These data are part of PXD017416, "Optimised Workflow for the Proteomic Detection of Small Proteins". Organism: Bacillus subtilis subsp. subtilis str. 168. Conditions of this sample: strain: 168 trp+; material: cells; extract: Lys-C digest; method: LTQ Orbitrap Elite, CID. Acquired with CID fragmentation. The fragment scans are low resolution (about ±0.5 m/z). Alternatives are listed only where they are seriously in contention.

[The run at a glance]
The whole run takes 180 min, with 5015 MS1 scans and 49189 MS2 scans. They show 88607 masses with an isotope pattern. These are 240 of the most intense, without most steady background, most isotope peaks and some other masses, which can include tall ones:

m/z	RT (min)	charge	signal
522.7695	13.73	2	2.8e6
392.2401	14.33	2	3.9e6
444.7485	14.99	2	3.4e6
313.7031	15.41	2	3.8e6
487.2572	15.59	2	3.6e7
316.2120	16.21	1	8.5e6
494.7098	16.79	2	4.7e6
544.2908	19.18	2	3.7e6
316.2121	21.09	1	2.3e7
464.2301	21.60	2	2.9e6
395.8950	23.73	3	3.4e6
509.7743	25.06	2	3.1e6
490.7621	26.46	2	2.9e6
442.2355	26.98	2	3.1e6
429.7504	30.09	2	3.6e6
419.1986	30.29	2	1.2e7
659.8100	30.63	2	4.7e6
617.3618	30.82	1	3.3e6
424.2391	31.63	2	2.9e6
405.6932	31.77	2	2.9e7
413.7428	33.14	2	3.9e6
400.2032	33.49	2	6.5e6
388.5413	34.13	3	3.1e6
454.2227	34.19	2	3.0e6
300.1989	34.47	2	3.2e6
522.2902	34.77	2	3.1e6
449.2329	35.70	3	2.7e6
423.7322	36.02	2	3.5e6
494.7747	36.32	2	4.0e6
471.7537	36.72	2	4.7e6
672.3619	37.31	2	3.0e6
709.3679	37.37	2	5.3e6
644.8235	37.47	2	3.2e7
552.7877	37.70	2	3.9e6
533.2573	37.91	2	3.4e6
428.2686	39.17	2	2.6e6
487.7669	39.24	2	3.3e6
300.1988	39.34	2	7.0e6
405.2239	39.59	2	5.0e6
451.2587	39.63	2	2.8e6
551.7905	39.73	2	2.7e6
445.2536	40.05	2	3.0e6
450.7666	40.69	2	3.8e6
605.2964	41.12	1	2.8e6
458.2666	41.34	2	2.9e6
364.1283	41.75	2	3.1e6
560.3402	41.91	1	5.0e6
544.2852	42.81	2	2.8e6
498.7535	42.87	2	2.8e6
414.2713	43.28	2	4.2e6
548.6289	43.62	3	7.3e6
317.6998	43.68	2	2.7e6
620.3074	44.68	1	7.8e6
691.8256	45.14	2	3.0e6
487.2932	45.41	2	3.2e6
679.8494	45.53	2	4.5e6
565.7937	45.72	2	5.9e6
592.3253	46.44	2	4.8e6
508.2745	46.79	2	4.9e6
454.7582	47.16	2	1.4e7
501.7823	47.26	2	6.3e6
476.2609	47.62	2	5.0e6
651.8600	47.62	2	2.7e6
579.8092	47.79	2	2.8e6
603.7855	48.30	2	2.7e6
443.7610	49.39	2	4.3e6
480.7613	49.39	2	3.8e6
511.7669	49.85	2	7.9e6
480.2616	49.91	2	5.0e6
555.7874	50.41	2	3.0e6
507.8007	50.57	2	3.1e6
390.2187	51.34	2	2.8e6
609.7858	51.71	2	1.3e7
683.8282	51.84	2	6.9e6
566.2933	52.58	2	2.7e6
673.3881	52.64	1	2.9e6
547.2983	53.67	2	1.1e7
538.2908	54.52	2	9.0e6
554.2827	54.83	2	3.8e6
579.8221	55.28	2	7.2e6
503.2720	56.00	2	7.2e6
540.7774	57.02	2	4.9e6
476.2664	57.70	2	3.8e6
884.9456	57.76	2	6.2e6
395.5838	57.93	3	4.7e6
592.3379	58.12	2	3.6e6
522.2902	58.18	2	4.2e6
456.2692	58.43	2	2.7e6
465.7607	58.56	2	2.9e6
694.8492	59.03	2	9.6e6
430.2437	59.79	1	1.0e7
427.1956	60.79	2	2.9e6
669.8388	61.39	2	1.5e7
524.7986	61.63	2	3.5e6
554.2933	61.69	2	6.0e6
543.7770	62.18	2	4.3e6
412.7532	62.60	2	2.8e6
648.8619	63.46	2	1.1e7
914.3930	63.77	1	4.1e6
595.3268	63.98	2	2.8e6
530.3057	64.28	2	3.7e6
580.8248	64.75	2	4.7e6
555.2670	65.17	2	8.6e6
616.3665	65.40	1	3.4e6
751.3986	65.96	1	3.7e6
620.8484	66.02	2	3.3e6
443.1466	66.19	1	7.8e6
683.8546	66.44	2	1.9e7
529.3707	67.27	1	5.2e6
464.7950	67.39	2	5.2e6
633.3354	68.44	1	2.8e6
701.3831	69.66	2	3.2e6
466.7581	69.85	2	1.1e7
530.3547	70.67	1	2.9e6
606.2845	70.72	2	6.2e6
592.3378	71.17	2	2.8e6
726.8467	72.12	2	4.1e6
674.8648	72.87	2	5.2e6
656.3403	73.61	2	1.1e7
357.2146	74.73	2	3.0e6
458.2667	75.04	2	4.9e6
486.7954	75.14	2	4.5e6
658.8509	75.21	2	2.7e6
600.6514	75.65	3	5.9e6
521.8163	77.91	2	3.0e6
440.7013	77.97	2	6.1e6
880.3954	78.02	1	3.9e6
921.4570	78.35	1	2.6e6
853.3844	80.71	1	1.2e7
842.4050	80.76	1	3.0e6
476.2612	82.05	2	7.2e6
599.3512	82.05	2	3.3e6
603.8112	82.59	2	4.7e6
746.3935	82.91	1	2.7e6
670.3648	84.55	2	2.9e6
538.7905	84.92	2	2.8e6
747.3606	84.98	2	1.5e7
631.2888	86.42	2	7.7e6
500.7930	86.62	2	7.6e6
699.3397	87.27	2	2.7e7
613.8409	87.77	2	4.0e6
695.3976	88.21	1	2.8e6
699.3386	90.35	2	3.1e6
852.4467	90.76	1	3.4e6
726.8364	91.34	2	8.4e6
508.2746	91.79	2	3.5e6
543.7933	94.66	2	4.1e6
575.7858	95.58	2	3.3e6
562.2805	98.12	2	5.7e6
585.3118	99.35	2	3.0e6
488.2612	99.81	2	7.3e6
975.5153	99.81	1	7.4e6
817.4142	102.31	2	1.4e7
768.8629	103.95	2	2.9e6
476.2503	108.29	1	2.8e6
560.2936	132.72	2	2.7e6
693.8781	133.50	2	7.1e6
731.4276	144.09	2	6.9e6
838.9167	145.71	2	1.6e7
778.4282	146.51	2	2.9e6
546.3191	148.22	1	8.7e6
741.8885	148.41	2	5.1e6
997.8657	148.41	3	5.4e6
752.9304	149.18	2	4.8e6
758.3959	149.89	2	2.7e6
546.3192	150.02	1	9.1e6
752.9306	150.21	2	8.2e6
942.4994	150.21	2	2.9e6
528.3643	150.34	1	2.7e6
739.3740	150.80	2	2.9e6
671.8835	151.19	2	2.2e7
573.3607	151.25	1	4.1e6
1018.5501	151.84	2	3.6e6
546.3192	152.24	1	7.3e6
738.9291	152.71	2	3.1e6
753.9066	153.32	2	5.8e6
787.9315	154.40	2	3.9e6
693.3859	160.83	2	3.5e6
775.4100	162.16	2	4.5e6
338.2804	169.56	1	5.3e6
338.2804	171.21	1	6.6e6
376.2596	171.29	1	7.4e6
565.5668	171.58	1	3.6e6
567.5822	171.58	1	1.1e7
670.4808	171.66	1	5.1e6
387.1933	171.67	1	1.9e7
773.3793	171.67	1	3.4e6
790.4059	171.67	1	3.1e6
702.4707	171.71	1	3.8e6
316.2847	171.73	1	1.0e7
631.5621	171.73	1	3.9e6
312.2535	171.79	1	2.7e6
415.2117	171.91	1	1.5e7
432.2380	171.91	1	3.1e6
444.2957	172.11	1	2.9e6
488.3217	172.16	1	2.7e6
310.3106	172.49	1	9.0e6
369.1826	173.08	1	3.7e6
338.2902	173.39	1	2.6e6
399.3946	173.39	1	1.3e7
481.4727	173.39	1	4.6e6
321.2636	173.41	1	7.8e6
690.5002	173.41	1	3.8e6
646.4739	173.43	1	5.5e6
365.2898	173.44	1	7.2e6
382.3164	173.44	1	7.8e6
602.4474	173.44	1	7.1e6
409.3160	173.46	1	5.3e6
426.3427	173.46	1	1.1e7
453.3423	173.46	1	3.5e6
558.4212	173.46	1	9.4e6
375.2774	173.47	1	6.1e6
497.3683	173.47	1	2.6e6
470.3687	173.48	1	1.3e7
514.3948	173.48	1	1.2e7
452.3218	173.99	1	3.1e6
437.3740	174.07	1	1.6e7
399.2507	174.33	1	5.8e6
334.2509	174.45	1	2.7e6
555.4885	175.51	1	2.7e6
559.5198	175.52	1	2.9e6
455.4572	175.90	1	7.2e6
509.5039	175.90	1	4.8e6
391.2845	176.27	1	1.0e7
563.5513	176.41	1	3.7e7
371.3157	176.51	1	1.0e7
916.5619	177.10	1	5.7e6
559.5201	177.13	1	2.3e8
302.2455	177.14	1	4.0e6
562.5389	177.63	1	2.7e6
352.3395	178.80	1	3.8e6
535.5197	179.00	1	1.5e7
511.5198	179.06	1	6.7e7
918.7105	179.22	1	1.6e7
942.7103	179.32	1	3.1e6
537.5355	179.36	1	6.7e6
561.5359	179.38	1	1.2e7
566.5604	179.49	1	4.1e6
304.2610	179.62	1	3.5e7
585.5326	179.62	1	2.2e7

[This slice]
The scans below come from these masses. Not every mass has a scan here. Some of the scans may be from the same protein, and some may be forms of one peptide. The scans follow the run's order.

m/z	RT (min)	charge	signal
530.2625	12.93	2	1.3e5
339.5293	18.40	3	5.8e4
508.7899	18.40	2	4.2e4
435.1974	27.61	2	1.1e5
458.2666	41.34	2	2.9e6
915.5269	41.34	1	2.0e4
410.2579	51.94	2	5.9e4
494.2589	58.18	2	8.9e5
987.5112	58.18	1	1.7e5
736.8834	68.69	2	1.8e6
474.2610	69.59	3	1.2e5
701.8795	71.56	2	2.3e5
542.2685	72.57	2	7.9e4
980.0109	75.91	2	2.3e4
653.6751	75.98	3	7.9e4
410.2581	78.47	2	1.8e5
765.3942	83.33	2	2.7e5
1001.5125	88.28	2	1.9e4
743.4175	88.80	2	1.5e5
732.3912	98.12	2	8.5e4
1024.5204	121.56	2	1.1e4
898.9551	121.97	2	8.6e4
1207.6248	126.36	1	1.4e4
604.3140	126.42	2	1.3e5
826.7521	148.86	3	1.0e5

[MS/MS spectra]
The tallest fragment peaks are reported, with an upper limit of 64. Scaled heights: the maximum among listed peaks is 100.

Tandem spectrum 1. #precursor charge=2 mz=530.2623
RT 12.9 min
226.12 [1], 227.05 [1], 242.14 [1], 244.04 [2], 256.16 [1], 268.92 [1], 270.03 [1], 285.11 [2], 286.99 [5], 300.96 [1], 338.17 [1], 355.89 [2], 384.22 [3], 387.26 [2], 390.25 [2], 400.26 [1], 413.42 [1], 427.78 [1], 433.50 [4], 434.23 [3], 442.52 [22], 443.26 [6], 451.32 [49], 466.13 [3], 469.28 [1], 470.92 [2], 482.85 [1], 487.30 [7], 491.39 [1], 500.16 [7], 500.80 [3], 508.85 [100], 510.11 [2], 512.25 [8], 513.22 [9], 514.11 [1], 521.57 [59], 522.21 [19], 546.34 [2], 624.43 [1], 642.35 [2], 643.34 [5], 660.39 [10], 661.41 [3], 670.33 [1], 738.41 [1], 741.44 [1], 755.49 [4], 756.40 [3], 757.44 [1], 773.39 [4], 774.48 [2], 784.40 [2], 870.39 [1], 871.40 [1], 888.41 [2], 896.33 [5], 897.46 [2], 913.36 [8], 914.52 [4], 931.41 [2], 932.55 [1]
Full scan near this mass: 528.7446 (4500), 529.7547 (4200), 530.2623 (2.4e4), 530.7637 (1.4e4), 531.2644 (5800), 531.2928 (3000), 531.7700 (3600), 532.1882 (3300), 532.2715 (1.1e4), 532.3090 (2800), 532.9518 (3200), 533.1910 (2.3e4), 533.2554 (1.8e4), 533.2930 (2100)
First choice: (carb)-DQINRGGEK (probable)
Source protein: 2,3-dihydroxybenzoate-AMP ligase (dhbE, P40871)
Explained peaks: 390.25 -> y4; 546.34 -> y5; 660.39 -> y6; 773.39 -> y7; 451.32 -> y8^2+; 286.99 -> b2; 784.40 -> b7; 913.36 -> b8; 643.34 -> y6-17; 755.49 -> y7-18; 442.52 -> y8-18^2+; 896.33 -> b8-17; 521.57 -> precursor-18^2+; 522.21 -> precursor-17^2+; 661.41 -> y6 isotope; 774.48 -> y7 isotope; 897.46 -> b8-17 isotope; 914.52 -> b8 isotope

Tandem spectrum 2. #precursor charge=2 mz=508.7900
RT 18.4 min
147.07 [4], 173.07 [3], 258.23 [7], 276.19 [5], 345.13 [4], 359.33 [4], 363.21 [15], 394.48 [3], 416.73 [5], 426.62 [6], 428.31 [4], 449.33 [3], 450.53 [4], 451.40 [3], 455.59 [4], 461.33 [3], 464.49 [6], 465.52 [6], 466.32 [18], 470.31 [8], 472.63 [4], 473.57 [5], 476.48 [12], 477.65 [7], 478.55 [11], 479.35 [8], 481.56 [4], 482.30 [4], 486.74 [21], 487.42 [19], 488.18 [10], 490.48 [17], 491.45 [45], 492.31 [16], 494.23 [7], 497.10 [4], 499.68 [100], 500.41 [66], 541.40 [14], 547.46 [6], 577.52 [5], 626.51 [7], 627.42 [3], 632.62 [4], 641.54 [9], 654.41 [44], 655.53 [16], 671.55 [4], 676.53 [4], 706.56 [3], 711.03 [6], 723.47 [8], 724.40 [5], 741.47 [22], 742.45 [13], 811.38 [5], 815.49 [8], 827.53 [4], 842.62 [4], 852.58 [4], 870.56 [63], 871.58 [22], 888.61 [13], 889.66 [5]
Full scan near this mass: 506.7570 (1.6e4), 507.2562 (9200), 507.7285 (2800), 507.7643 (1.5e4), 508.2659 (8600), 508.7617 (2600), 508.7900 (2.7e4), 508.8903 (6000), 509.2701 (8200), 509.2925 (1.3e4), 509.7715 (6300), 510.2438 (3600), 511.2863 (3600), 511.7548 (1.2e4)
First choice: ALREAISEK (confident)
Source protein: 2,3-dihydroxybenzoate-AMP ligase (dhbE, P40871)
Explained peaks: 147.07 -> y1; 276.19 -> y2; 363.21 -> y3; 476.48 -> y4; 547.46 -> y5; 676.53 -> y6; 416.73 -> y7^2+; 470.31 -> b4; 541.40 -> b5; 654.41 -> b6; 741.47 -> b7; 870.56 -> b8; 258.23 -> y2-18; 345.13 -> y3-18; 815.49 -> y7-17; 723.47 -> b7-18; 852.58 -> b8-18; 499.68 -> precursor-18^2+; 655.53 -> b6 isotope; 742.45 -> b7 isotope; 871.58 -> b8 isotope

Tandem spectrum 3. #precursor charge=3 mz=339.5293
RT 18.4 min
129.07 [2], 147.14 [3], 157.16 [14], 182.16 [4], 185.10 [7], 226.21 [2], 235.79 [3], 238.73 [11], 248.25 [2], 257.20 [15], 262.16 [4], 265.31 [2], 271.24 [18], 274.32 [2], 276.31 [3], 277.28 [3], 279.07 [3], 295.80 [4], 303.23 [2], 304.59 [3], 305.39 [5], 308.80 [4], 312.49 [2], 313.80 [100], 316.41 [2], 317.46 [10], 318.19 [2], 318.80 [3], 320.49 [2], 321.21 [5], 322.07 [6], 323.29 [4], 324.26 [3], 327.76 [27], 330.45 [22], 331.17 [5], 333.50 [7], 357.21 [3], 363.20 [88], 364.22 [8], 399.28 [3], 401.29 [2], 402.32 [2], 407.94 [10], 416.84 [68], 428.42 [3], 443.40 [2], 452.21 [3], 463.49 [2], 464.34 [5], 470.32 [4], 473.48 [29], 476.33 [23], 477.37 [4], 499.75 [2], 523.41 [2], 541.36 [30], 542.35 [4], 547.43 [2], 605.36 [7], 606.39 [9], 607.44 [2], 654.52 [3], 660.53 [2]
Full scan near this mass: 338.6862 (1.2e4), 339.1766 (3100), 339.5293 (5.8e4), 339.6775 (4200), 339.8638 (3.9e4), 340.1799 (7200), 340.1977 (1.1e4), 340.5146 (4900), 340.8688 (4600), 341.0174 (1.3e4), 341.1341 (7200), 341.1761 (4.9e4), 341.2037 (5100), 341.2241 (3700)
Same neutral mass as scan 2, at another charge and at about the same time. Recurring here: that scan's b5, b6, y1, y2, y3, y4, y5 and y7^2+.
First choice: ALREAISEK (confident)
Source protein: 2,3-dihydroxybenzoate-AMP ligase (dhbE, P40871)
Explained peaks: 147.14 -> y1; 276.31 -> y2; 363.20 -> y3; 476.33 -> y4; 238.73 -> y4^2+; 547.43 -> y5; 416.84 -> y7^2+; 473.48 -> y8^2+; 185.10 -> b2; 470.32 -> b4; 541.36 -> b5; 271.24 -> b5^2+; 654.52 -> b6; 327.76 -> b6^2+; 407.94 -> y7-18^2+; 157.16 -> a2; 364.22 -> y3 isotope; 477.37 -> y4 isotope; 542.35 -> b5 isotope

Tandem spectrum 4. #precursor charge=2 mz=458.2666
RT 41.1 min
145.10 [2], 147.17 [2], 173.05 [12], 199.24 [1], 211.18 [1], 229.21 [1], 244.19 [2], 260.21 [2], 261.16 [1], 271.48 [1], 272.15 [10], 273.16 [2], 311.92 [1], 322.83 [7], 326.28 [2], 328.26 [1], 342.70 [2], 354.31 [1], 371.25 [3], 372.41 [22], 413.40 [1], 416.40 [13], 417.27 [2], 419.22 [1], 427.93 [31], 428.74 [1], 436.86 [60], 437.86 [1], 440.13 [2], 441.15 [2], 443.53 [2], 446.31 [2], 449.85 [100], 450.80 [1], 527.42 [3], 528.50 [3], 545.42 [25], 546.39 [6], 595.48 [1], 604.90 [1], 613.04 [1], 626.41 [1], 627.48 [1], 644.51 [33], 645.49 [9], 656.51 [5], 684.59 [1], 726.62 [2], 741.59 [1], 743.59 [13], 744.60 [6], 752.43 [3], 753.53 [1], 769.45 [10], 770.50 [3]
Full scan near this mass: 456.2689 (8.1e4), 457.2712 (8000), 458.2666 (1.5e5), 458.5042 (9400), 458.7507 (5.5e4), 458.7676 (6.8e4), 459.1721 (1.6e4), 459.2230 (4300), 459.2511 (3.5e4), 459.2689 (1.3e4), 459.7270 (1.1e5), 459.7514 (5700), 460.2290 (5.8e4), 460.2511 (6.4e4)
First choice: (carb)-EVVERIK (probable)
Source protein: Transcription elongation factor GreA (greA, P80240)
Explained peaks: 416.40 -> y3; 545.42 -> y4; 644.51 -> y5; 322.83 -> y5^2+; 743.59 -> y6; 372.41 -> y6^2+; 173.05 -> b1; 272.15 -> b2; 371.25 -> b3; 656.51 -> b5; 769.45 -> b6; 527.42 -> y4-18; 528.50 -> y4-17; 726.62 -> y6-17; 752.43 -> b6-17; 244.19 -> a2; 417.27 -> y3 isotope; 546.39 -> y4 isotope; 645.49 -> y5 isotope; 744.60 -> y6 isotope; 753.53 -> b6-17 isotope; 770.50 -> b6 isotope

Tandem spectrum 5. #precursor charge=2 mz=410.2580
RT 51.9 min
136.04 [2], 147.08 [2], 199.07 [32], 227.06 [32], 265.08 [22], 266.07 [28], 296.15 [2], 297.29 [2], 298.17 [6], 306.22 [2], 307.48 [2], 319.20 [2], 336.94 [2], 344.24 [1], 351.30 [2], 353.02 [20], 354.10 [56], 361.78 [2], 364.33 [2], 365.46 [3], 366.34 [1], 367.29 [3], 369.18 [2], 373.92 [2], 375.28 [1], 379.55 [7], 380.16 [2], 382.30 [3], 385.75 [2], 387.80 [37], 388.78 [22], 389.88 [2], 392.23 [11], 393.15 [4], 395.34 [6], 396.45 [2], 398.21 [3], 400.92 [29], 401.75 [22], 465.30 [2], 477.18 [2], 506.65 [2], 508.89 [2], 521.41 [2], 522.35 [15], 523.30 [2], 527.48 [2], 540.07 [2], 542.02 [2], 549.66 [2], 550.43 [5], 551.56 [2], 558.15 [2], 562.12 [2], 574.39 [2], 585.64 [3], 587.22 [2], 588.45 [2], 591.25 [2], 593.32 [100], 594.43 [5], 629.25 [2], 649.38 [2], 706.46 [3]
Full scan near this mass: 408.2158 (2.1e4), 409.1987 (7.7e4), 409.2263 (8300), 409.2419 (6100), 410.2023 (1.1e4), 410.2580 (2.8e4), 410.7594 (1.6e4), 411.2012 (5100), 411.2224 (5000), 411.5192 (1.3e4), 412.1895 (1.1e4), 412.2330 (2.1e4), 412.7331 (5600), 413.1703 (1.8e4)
First choice: LLAGFK(carb)K (likely); or LLAGFKK(carb) (unlikely)
The doubt is over which residue is modified.
Source protein: 2,3-dihydroxybenzoate-AMP ligase (dhbE, P40871), if the peptide is right
Explained peaks for the first candidate: 522.35 -> y4; 593.32 -> y5; 706.46 -> y6; 354.10 -> y6^2+; 227.06 -> b2; 298.17 -> b3; 199.07 -> a2; 400.92 -> precursor-18^2+; 523.30 -> y4 isotope; 594.43 -> y5 isotope

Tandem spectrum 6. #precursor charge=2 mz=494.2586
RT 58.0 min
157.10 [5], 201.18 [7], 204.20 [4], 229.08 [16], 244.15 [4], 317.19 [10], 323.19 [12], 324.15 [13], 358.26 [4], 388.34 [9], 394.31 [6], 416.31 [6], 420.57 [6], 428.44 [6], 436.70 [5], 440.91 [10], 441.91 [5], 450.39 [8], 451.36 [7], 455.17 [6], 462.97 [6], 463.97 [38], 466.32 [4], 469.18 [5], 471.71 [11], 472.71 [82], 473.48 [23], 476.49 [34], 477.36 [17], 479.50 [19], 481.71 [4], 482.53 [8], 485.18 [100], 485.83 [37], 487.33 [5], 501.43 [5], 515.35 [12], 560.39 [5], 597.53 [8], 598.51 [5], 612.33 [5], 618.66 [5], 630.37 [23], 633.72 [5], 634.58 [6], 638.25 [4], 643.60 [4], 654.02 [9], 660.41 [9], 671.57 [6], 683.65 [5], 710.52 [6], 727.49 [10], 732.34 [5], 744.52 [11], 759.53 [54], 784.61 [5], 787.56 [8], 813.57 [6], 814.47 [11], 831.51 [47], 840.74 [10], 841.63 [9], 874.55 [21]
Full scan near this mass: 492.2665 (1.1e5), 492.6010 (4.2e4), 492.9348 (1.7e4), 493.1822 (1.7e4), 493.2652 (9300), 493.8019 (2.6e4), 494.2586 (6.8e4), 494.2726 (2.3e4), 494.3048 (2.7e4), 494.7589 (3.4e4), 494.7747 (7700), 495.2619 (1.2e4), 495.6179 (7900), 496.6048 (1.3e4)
First choice: (carb)-ISNDSPIAK (probable)
Source protein: Transcription elongation factor GreA (greA, P80240)
Explained peaks: 428.44 -> y4; 515.35 -> y5; 630.37 -> y6; 744.52 -> y7; 831.51 -> y8; 416.31 -> y8^2+; 157.10 -> b1; 244.15 -> b2; 358.26 -> b3; 560.39 -> b5; 201.18 -> y2-17; 612.33 -> y6-18; 727.49 -> y7-17; 814.47 -> y8-17; 455.17 -> b4-18; 485.18 -> precursor-18^2+

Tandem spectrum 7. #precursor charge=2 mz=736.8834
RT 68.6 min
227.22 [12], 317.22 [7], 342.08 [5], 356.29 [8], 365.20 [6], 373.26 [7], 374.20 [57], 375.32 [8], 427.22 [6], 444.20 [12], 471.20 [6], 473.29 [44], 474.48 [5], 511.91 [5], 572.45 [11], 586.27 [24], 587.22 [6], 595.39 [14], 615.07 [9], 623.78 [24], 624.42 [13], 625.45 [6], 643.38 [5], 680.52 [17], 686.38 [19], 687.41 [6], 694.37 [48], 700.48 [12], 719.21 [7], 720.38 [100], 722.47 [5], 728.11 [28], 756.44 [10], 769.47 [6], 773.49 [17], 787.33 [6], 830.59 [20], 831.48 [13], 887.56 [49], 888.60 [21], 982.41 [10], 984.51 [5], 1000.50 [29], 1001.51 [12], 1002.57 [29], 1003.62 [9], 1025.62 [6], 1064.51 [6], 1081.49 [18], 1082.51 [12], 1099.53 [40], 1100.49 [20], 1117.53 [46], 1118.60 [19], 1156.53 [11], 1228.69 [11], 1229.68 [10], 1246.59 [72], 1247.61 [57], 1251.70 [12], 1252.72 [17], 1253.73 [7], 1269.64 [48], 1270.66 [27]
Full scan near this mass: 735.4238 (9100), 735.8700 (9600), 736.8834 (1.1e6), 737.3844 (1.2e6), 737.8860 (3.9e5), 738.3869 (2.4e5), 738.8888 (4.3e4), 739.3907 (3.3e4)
First choice: IIEDDGGSNVVGLGK (confident)
Source protein: Transcription elongation factor GreA (greA, P80240)
Explained peaks: 317.22 -> y3; 374.20 -> y4; 473.29 -> y5; 572.45 -> y6; 686.38 -> y7; 773.49 -> y8; 830.59 -> y9; 887.56 -> y10; 444.20 -> y10^2+; 1002.57 -> y11; 1117.53 -> y12; 1246.59 -> y13; 623.78 -> y13^2+; 680.52 -> y14^2+; 227.22 -> b2; 471.20 -> b4; 586.27 -> b5; 643.38 -> b6; 787.33 -> b8; 1000.50 -> b10; 1099.53 -> b11; 1156.53 -> b12; 1269.64 -> b13; 756.44 -> y8-17; 984.51 -> y11-18; 769.47 -> b8-18; 982.41 -> b10-18; 1081.49 -> b11-18; 1251.70 -> b13-18; 728.11 -> precursor-18^2+; 375.32 -> y4 isotope; 474.48 -> y5 isotope; 587.22 -> b5 isotope; 687.41 -> y7 isotope; 831.48 -> y9 isotope; 888.60 -> y10 isotope; 1001.51 -> b10 isotope; 1003.62 -> y11 isotope; 1118.60 -> y12 isotope; 1247.61 -> y13 isotope; 1270.66 -> b13 isotope

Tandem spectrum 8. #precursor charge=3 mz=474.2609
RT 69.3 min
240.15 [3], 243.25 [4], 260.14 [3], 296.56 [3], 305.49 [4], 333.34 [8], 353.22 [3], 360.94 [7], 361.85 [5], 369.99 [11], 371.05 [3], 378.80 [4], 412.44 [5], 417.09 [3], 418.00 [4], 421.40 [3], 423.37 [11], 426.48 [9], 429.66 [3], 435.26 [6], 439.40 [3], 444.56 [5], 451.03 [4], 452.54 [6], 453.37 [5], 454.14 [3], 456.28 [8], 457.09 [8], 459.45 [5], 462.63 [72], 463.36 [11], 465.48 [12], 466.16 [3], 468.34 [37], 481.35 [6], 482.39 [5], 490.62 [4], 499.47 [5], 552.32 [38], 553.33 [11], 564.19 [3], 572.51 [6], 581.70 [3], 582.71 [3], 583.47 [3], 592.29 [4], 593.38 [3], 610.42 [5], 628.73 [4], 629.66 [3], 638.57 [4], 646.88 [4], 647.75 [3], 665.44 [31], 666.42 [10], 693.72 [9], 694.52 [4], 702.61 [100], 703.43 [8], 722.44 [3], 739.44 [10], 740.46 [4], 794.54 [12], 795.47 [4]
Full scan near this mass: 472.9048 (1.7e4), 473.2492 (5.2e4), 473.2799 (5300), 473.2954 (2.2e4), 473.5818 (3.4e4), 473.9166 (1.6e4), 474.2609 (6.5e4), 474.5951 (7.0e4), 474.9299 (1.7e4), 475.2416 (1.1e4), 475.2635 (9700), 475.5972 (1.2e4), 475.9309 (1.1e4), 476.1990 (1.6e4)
First choice: QKLEQELEYLK (confident)
Source protein: Transcription elongation factor GreA (greA, P80240)
Explained peaks: 423.37 -> y3; 552.32 -> y4; 665.44 -> y5; 333.34 -> y5^2+; 794.54 -> y6; 499.47 -> b4; 739.44 -> b6-17; 369.99 -> b6-18^2+; 426.48 -> b7-18^2+; 468.34 -> precursor-18^3+; 553.33 -> y4 isotope; 666.42 -> y5 isotope; 740.46 -> b6-17 isotope; 795.47 -> y6 isotope

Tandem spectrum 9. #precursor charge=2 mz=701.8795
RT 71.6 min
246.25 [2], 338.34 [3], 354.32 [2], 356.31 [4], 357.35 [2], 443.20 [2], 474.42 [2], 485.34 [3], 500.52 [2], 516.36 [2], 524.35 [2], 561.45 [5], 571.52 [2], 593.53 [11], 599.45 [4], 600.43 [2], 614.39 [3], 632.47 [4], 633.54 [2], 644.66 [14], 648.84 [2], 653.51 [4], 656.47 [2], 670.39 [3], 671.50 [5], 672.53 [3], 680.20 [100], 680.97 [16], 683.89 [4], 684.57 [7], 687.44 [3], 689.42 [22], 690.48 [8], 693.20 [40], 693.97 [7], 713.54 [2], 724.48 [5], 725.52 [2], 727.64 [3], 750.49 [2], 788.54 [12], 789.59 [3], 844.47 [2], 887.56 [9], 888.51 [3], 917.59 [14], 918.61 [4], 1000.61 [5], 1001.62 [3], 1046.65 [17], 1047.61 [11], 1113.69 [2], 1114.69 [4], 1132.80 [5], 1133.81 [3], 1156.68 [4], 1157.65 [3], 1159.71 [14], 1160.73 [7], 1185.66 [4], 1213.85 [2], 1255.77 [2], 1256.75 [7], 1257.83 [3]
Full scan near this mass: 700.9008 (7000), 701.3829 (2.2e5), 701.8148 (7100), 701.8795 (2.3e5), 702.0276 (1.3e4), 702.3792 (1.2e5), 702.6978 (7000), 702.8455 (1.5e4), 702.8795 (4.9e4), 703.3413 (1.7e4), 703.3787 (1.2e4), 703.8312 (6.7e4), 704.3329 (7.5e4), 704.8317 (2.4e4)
First choice: (carb)-ARPGVEAYLNAAK (likely)
Source protein: Putative phosphatase YhcW (yhcW, P54607), if the peptide is right
Explained peaks: 516.36 -> y5; 1132.80 -> y11; 524.35 -> b5; 653.51 -> b6; 724.48 -> b7; 887.56 -> b8; 1000.61 -> b9; 1185.66 -> b11; 593.53 -> b11^2+; 1256.75 -> b12; 693.20 -> precursor-18^2+; 725.52 -> b7 isotope; 888.51 -> b8 isotope; 1001.62 -> b9 isotope; 1133.81 -> y11 isotope; 1257.83 -> b12 isotope

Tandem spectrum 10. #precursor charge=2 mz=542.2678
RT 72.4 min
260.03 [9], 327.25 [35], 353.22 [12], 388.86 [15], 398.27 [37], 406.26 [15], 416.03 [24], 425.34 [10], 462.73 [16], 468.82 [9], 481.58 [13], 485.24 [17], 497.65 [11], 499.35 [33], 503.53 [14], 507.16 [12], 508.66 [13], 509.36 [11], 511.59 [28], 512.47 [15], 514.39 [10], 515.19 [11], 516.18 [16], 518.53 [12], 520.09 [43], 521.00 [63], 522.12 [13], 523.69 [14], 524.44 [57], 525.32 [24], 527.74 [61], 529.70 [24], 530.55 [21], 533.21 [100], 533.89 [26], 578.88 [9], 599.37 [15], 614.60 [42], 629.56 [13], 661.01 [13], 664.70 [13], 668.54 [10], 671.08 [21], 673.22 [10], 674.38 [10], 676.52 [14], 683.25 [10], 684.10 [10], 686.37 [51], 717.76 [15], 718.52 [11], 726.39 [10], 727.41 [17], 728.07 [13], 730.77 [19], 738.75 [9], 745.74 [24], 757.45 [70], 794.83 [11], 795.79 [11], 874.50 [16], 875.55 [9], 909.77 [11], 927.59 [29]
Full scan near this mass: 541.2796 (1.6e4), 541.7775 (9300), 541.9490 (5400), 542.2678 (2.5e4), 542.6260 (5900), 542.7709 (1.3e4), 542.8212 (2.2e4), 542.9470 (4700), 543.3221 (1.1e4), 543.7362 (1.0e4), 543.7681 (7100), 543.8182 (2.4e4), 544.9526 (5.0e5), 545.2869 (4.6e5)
First choice: (carb)-IGLASSSDYK (probable)
Source protein: Putative phosphatase YhcW (yhcW, P54607)
Explained peaks: 425.34 -> y3; 599.37 -> y5; 686.37 -> y6; 757.45 -> y7; 927.59 -> y9; 327.25 -> b3; 398.27 -> b4; 485.24 -> b5; 533.21 -> precursor-18^2+

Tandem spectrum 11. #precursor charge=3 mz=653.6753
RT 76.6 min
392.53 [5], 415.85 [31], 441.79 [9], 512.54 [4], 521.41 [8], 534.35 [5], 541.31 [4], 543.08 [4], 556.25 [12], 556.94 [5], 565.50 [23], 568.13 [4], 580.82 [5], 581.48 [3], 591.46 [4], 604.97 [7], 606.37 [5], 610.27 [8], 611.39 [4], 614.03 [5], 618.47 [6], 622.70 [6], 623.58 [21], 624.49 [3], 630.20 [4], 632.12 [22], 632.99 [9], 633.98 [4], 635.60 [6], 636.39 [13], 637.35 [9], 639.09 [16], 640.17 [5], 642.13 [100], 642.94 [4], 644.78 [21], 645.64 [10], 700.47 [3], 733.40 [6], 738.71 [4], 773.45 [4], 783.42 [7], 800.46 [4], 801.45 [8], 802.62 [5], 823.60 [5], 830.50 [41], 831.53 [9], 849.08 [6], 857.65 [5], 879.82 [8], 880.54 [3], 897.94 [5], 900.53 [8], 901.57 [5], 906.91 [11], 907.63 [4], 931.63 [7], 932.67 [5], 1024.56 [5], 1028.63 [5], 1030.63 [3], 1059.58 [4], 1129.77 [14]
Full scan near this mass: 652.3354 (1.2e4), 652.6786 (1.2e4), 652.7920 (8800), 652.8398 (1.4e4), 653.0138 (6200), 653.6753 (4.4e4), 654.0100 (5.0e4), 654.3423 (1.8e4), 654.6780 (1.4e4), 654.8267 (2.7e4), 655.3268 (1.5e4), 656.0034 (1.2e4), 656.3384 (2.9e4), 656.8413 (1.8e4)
First choice: KVDEEVTVQTPGGEMLVK (confident)
Source protein: Transcription elongation factor GreA (greA, P80240)
Explained peaks: 733.40 -> y7; 830.50 -> y8; 415.85 -> y8^2+; 931.63 -> y9; 1059.58 -> y10; 700.47 -> b6; 801.45 -> b7; 900.53 -> b8; 1028.63 -> b9; 1129.77 -> b10; 565.50 -> b10^2+; 614.03 -> b11^2+; 642.13 -> b12^2+; 521.41 -> y10-18^2+; 783.42 -> b7-18; 556.25 -> b10-18^2+; 906.91 -> b17^2+ or y17-18^2+; 802.62 -> b7 isotope; 831.53 -> y8 isotope; 901.57 -> b8 isotope; 932.67 -> y9 isotope

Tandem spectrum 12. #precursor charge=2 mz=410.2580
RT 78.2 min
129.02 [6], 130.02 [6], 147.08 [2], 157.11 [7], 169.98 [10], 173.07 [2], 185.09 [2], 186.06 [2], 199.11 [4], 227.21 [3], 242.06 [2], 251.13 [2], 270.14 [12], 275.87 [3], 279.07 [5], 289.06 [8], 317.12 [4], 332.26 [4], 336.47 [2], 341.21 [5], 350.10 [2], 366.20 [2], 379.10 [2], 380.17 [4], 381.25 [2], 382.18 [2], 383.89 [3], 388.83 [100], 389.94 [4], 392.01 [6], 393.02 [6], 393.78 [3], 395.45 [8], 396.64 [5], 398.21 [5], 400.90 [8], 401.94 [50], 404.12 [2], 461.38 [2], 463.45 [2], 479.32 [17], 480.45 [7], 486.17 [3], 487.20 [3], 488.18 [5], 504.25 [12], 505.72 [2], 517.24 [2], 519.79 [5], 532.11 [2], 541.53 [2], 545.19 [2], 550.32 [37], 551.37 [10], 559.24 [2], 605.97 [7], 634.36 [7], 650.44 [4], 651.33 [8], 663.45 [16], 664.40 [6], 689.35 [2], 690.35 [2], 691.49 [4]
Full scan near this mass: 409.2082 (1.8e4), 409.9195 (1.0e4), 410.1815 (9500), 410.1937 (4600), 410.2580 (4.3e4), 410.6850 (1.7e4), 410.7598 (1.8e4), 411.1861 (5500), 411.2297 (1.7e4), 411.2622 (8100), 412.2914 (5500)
First choice: (carb)-LLAGFKK (probable)
Source protein: 2,3-dihydroxybenzoate-AMP ligase (dhbE, P40871)
Explained peaks: 479.32 -> y4; 550.32 -> y5; 663.45 -> y6; 332.26 -> y6^2+; 157.11 -> b1; 270.14 -> b2; 341.21 -> b3; 398.21 -> b4; 380.17 -> b4-18; 480.45 -> y4 isotope; 551.37 -> y5 isotope; 664.40 -> y6 isotope

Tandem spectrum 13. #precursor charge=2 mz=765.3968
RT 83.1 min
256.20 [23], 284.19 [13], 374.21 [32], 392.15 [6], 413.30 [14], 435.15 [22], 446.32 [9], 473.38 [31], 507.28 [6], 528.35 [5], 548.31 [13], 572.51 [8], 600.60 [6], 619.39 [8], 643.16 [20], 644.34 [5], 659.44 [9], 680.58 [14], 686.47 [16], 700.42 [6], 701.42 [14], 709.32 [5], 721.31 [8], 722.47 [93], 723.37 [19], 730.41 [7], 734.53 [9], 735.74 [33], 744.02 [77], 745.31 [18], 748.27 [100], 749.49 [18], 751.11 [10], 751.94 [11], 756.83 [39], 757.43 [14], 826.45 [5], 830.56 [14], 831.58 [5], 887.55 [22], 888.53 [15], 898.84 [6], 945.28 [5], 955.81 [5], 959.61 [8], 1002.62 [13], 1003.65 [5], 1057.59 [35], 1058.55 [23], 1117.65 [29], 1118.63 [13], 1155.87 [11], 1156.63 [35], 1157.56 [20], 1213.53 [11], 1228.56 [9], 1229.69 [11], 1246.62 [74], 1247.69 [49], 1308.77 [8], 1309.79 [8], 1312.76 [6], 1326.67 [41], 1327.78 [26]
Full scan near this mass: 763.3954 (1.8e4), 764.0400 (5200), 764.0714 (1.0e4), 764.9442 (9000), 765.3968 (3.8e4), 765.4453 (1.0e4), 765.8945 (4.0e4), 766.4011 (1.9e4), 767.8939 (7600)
Compared with scan 7, this peptide measures about 57.03 Da heavier. Recurring here: that scan's y6, y7, y9, y10, y11, y12, y13 and y14^2+. Shifted by that mass: that scan's b2 to 284.19, b4 to 528.35, b6 to 700.42, b10 to 1057.59, b11 to 1156.63.
First choice: (cam)-IIEDDGGSNVVGLGK (likely)
Source protein: Transcription elongation factor GreA (greA, P80240), if the peptide is right
Explained peaks: 374.21 -> y4; 473.38 -> y5; 572.51 -> y6; 686.47 -> y7; 830.56 -> y9; 887.55 -> y10; 1002.62 -> y11; 1117.65 -> y12; 1246.62 -> y13; 680.58 -> y14^2+; 284.19 -> b2; 413.30 -> b3; 528.35 -> b4; 700.42 -> b6; 757.43 -> b7; 1057.59 -> b10; 1156.63 -> b11; 1213.53 -> b12; 1326.67 -> b13; 1228.56 -> y13-18; 1229.69 -> y13-17; 826.45 -> b8-18; 1308.77 -> b13-18; 256.20 -> a2; 756.83 -> precursor-18^2+; 831.58 -> y9 isotope; 888.53 -> y10 isotope; 1003.65 -> y11 isotope; 1058.55 -> b10 isotope; 1118.63 -> y12 isotope; 1157.56 -> b11 isotope; 1247.69 -> y13 isotope; 1327.78 -> b13 isotope

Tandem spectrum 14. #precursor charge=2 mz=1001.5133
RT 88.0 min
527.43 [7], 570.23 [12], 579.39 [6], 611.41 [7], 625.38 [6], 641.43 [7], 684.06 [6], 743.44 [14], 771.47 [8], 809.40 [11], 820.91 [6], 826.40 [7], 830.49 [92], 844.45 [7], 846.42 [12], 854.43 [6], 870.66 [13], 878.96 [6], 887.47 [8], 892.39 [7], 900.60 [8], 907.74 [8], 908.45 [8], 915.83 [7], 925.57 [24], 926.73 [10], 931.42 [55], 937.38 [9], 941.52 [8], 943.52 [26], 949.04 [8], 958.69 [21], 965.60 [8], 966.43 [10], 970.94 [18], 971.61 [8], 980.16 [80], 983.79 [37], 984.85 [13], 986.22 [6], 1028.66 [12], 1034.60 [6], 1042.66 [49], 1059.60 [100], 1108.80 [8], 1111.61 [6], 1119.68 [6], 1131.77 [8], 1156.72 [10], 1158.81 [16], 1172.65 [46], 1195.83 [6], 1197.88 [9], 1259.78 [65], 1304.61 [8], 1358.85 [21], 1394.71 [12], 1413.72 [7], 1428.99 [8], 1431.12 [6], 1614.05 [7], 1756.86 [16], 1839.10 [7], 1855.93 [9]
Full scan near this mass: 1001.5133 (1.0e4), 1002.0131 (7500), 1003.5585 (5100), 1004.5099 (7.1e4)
First choice: K(carb)VDEEVTVQTPGGEMLVK (unlikely); or (carb)-KVDEEVTVQTPGGEMLVK (unlikely)
The doubt is over which residue is modified.
Source protein: Transcription elongation factor GreA (greA, P80240), if the peptide is right
Explained peaks for the first candidate: 830.49 -> y8; 931.42 -> y9; 1059.60 -> y10; 1158.81 -> y11; 1259.78 -> y12; 1358.85 -> y13; 809.40 -> y15^2+; 743.44 -> b6; 844.45 -> b7; 943.52 -> b8; 1172.65 -> b10; 1756.86 -> b16; 878.96 -> b16^2+; 1855.93 -> b17; 826.40 -> b7-18; 925.57 -> b8-18; 926.73 -> b8-18 isotope

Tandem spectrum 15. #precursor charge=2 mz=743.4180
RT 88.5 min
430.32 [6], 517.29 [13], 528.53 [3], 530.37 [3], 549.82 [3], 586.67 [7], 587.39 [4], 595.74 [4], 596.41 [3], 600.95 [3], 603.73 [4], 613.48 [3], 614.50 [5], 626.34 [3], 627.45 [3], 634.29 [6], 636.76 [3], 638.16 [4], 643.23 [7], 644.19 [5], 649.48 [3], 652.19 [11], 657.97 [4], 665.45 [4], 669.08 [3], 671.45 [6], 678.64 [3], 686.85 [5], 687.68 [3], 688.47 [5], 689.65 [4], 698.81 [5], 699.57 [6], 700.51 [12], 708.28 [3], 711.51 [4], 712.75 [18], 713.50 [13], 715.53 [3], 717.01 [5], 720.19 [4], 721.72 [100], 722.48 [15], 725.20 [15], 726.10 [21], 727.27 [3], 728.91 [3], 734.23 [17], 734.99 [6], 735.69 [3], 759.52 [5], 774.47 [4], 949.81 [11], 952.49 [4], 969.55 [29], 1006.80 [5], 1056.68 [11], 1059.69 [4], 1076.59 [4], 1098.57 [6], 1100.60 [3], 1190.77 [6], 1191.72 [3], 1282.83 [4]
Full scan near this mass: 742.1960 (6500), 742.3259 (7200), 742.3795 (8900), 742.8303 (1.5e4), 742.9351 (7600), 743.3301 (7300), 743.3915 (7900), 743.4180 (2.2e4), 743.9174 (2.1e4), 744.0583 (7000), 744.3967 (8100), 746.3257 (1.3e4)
First choice: ISNDSPIAK(carb)SLLGK (likely)
Source protein: Transcription elongation factor GreA (greA, P80240), if the peptide is right
Explained peaks: 688.47 -> y6; 759.52 -> y7; 1056.68 -> y10; 1282.83 -> b12; 671.45 -> y6-17; 952.49 -> b9-17; 517.29 -> b5 or y5; 969.55 -> b9 or y9; 734.23 -> precursor-18^2+

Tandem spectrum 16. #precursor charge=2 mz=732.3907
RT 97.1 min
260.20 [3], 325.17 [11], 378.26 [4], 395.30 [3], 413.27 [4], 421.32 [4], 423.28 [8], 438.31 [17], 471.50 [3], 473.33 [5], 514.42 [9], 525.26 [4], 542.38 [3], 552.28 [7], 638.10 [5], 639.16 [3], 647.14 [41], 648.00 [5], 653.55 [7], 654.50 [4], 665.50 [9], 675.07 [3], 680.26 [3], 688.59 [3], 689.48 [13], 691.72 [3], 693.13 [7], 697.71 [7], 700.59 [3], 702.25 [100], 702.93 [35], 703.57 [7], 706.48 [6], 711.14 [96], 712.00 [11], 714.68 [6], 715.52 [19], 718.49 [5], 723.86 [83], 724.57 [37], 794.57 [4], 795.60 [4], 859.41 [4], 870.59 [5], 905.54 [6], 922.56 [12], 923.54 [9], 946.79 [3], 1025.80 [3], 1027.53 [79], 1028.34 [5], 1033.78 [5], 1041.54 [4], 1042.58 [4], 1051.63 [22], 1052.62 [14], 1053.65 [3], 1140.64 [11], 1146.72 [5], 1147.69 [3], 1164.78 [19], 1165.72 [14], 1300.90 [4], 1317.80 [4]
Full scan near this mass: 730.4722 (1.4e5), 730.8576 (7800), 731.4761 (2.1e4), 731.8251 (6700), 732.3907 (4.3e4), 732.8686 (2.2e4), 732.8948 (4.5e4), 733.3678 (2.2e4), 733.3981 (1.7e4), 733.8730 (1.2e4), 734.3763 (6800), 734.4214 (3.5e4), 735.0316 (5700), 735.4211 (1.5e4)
Compared with scan 8, this peptide measures about 43.01 Da heavier. Shared peaks include scan 8's y3, y4, y5 and y6. Moved by the same mass: that scan's b4 to 542.38.
First choice: (carb)-QKLEQELEYLK (probable)
Source protein: Transcription elongation factor GreA (greA, P80240)
Explained peaks: 260.20 -> y2; 423.28 -> y3; 552.28 -> y4; 665.50 -> y5; 794.57 -> y6; 922.56 -> y7; 1051.63 -> y8; 1164.78 -> y9; 647.14 -> y10^2+; 413.27 -> b3; 542.38 -> b4; 1041.54 -> b8; 1317.80 -> b10; 905.54 -> y7-17; 1146.72 -> y9-18; 395.30 -> b3-18; 525.26 -> b4-17; 514.42 -> a4; 723.86 -> precursor-18^2+; 923.54 -> y7 isotope; 1052.62 -> y8 isotope; 1165.72 -> y9 isotope

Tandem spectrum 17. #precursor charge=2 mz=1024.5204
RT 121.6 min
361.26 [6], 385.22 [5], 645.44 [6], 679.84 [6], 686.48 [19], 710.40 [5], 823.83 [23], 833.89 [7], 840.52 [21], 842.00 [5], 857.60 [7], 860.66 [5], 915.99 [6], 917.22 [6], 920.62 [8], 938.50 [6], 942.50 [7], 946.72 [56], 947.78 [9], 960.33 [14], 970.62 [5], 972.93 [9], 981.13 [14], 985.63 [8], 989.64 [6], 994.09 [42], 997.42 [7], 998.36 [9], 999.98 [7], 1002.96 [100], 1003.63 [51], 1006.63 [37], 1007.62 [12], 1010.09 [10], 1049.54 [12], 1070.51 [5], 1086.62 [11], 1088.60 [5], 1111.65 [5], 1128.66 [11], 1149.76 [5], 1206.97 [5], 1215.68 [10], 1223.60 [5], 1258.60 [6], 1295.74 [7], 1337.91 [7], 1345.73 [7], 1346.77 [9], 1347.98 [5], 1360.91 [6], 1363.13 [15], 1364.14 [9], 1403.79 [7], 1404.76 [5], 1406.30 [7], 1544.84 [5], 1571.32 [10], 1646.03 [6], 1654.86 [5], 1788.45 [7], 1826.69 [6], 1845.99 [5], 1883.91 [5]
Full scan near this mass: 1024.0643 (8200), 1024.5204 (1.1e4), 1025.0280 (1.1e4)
First choice: (carb)-IPDRVEFVESFPQTGVGK (unlikely)
Source protein: 2,3-dihydroxybenzoate-AMP ligase (dhbE, P40871), if the peptide is right
Explained peaks: 686.48 -> y7; 920.62 -> y9; 1049.54 -> y10; 1295.74 -> y12; 840.52 -> y15^2+; 946.72 -> y17^2+; 1128.66 -> b9; 1215.68 -> b10; 1111.65 -> b9-17; 1345.73 -> b11-17; 1883.91 -> b17-18

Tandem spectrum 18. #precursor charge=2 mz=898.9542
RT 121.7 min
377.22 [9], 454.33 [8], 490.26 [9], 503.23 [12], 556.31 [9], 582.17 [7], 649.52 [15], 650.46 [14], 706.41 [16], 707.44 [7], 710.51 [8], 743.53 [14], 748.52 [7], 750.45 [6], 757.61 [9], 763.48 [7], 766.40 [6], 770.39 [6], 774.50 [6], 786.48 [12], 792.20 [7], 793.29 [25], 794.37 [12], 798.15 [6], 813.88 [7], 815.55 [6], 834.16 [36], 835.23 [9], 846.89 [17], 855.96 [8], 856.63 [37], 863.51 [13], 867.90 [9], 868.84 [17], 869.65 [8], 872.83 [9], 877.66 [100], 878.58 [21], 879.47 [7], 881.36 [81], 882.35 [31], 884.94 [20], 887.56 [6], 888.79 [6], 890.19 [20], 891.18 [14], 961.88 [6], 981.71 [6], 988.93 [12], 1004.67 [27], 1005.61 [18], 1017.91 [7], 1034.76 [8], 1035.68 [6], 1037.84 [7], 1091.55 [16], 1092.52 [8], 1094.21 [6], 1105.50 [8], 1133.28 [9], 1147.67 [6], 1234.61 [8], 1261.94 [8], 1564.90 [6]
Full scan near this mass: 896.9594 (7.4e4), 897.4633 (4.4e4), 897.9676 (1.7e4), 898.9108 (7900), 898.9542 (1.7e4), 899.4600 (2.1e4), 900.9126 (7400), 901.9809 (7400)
First choice: (carb)-SSDVAFLQLSGGSTGLSK (possible)
Source protein: 2,3-dihydroxybenzoate-AMP ligase (dhbE, P40871), if the peptide is right
Explained peaks: 649.52 -> y7; 706.41 -> y8; 793.29 -> y9; 1034.76 -> y11; 1147.67 -> y12; 834.16 -> y17^2+; 503.23 -> b5; 763.48 -> b7; 1004.67 -> b9; 1091.55 -> b10; 863.51 -> a8; 890.19 -> precursor-18^2+; 707.44 -> y8 isotope; 794.37 -> y9 isotope; 1005.61 -> b9 isotope; 1035.68 -> y11 isotope; 1092.52 -> b10 isotope

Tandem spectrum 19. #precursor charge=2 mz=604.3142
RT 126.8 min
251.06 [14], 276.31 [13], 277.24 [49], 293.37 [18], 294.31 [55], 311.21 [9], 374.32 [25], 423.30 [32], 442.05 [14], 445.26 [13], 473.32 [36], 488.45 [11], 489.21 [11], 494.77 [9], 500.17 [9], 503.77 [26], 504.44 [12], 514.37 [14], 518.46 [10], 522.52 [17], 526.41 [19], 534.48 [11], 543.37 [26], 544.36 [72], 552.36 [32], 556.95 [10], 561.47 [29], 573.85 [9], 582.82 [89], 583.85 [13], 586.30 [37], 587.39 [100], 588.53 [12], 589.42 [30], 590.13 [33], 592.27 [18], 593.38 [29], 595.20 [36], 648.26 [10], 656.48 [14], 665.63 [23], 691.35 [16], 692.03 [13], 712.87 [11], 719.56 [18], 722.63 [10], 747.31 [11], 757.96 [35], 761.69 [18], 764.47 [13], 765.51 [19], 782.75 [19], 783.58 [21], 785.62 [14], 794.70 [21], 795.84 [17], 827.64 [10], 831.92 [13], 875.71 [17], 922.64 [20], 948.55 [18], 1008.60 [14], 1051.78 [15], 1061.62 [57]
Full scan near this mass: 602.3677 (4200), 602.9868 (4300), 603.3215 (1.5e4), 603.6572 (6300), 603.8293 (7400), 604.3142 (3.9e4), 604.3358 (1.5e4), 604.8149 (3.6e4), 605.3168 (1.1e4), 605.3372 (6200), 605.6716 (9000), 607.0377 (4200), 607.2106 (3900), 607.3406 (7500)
Compared with scan 16, the neutral mass is about 256.15 Da lighter. Recurring here: that scan's y3, y4, y5, y6, y7 and y8. Moved by the same mass: scan 16's b8 to 785.62 (b6 here), b10 to 1061.62 (b8 here).
First choice: (carb)-LEQELEYLK (probable)
Source protein: Transcription elongation factor GreA (greA, P80240)
Explained peaks: 423.30 -> y3; 552.36 -> y4; 665.63 -> y5; 794.70 -> y6; 922.64 -> y7; 1051.78 -> y8; 543.37 -> b4; 656.48 -> b5; 785.62 -> b6; 948.55 -> b7; 1061.62 -> b8; 526.41 -> b4-17 or y8^2+; 595.20 -> precursor-18^2+

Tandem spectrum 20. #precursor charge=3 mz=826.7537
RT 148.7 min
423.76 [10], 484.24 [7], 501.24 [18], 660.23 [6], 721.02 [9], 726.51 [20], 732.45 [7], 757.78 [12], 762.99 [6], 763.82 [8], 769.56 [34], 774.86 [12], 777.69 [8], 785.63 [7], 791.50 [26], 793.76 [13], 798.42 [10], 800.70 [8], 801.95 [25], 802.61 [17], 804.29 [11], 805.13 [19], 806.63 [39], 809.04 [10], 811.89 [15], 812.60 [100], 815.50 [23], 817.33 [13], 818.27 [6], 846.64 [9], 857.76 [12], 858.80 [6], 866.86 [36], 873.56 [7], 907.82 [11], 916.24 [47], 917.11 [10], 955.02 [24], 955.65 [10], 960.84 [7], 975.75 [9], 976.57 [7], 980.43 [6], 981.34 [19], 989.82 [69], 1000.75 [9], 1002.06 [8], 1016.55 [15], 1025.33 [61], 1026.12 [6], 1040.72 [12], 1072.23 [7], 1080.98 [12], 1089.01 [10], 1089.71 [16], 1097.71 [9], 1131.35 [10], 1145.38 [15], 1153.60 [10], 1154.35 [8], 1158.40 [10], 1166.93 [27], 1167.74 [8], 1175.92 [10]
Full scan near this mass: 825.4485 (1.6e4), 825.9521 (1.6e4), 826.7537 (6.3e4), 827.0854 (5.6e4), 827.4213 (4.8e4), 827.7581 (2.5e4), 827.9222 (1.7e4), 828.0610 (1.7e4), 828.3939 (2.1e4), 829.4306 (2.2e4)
First choice: (carb)-EEQAFVEGRVTTLENMIRNAK (likely)
Source protein: Transcription elongation factor GreA (greA, P80240), if the peptide is right
Explained peaks: 732.45 -> y6; 846.64 -> y7; 423.76 -> y7^2+; 801.95 -> y14^2+; 866.86 -> y15^2+; 916.24 -> y16^2+; 989.82 -> y17^2+; 660.23 -> y17^3+; 1025.33 -> y18^2+; 1089.01 -> y19^2+; 1153.60 -> y20^2+; 769.56 -> y20^3+; 501.24 -> b4; 817.33 -> b14^2+; 1131.35 -> b19^2+; 1166.93 -> b20^2+; 484.24 -> b4-17

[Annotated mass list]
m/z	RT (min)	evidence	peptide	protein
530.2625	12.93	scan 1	(carb)-DQINRGGEK	dhbE
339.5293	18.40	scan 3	ALREAISEK	dhbE
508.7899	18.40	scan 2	ALREAISEK	dhbE
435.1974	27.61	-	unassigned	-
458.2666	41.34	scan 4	(carb)-EVVERIK	greA
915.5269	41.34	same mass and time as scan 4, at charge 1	(carb)-EVVERIK	greA
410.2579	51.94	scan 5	LLAGFK(carb)K (uncertain)	dhbE, if the peptide is right
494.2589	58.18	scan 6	(carb)-ISNDSPIAK	greA
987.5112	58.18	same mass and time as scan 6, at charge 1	(carb)-ISNDSPIAK	greA
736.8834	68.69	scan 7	IIEDDGGSNVVGLGK	greA
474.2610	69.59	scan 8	QKLEQELEYLK	greA
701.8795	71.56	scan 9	(carb)-ARPGVEAYLNAAK (uncertain)	yhcW, if the peptide is right
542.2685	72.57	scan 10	(carb)-IGLASSSDYK	yhcW
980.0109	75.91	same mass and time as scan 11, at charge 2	KVDEEVTVQTPGGEMLVK	greA
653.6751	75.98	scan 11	KVDEEVTVQTPGGEMLVK	greA
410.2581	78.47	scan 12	(carb)-LLAGFKK	dhbE
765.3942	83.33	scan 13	(cam)-IIEDDGGSNVVGLGK (uncertain)	greA, if the peptide is right
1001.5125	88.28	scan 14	K(carb)VDEEVTVQTPGGEMLVK (only a guess)	greA, if the peptide is right
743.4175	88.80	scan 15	ISNDSPIAK(carb)SLLGK (uncertain)	greA, if the peptide is right
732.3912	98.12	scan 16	(carb)-QKLEQELEYLK	greA
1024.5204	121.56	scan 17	(carb)-IPDRVEFVESFPQTGVGK (only a guess)	dhbE, if the peptide is right
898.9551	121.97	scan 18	(carb)-SSDVAFLQLSGGSTGLSK (only a guess)	dhbE, if the peptide is right
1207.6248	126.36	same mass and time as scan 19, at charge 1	(carb)-LEQELEYLK	greA
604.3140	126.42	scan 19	(carb)-LEQELEYLK	greA
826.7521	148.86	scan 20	(carb)-EEQAFVEGRVTTLENMIRNAK (uncertain)	greA, if the peptide is right

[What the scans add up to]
- Scans 1, 2, 3 and 12: 3 peptides of 2,3-dihydroxybenzoate-AMP ligase (dhbE, P40871). These scans cover residues 431-439 and 524-539 of its 539 residues. Scans 5, 17 and 18 may belong here too.
- Scans 4, 6, 7, 8, 11, 16 and 19: 6 peptides of Transcription elongation factor GreA (greA, P80240). These scans cover residues 15-25, 31-37, 77-91, 121-129 and 135-152 of its 157 residues. Scans 13, 14, 15 and 20 may belong here too.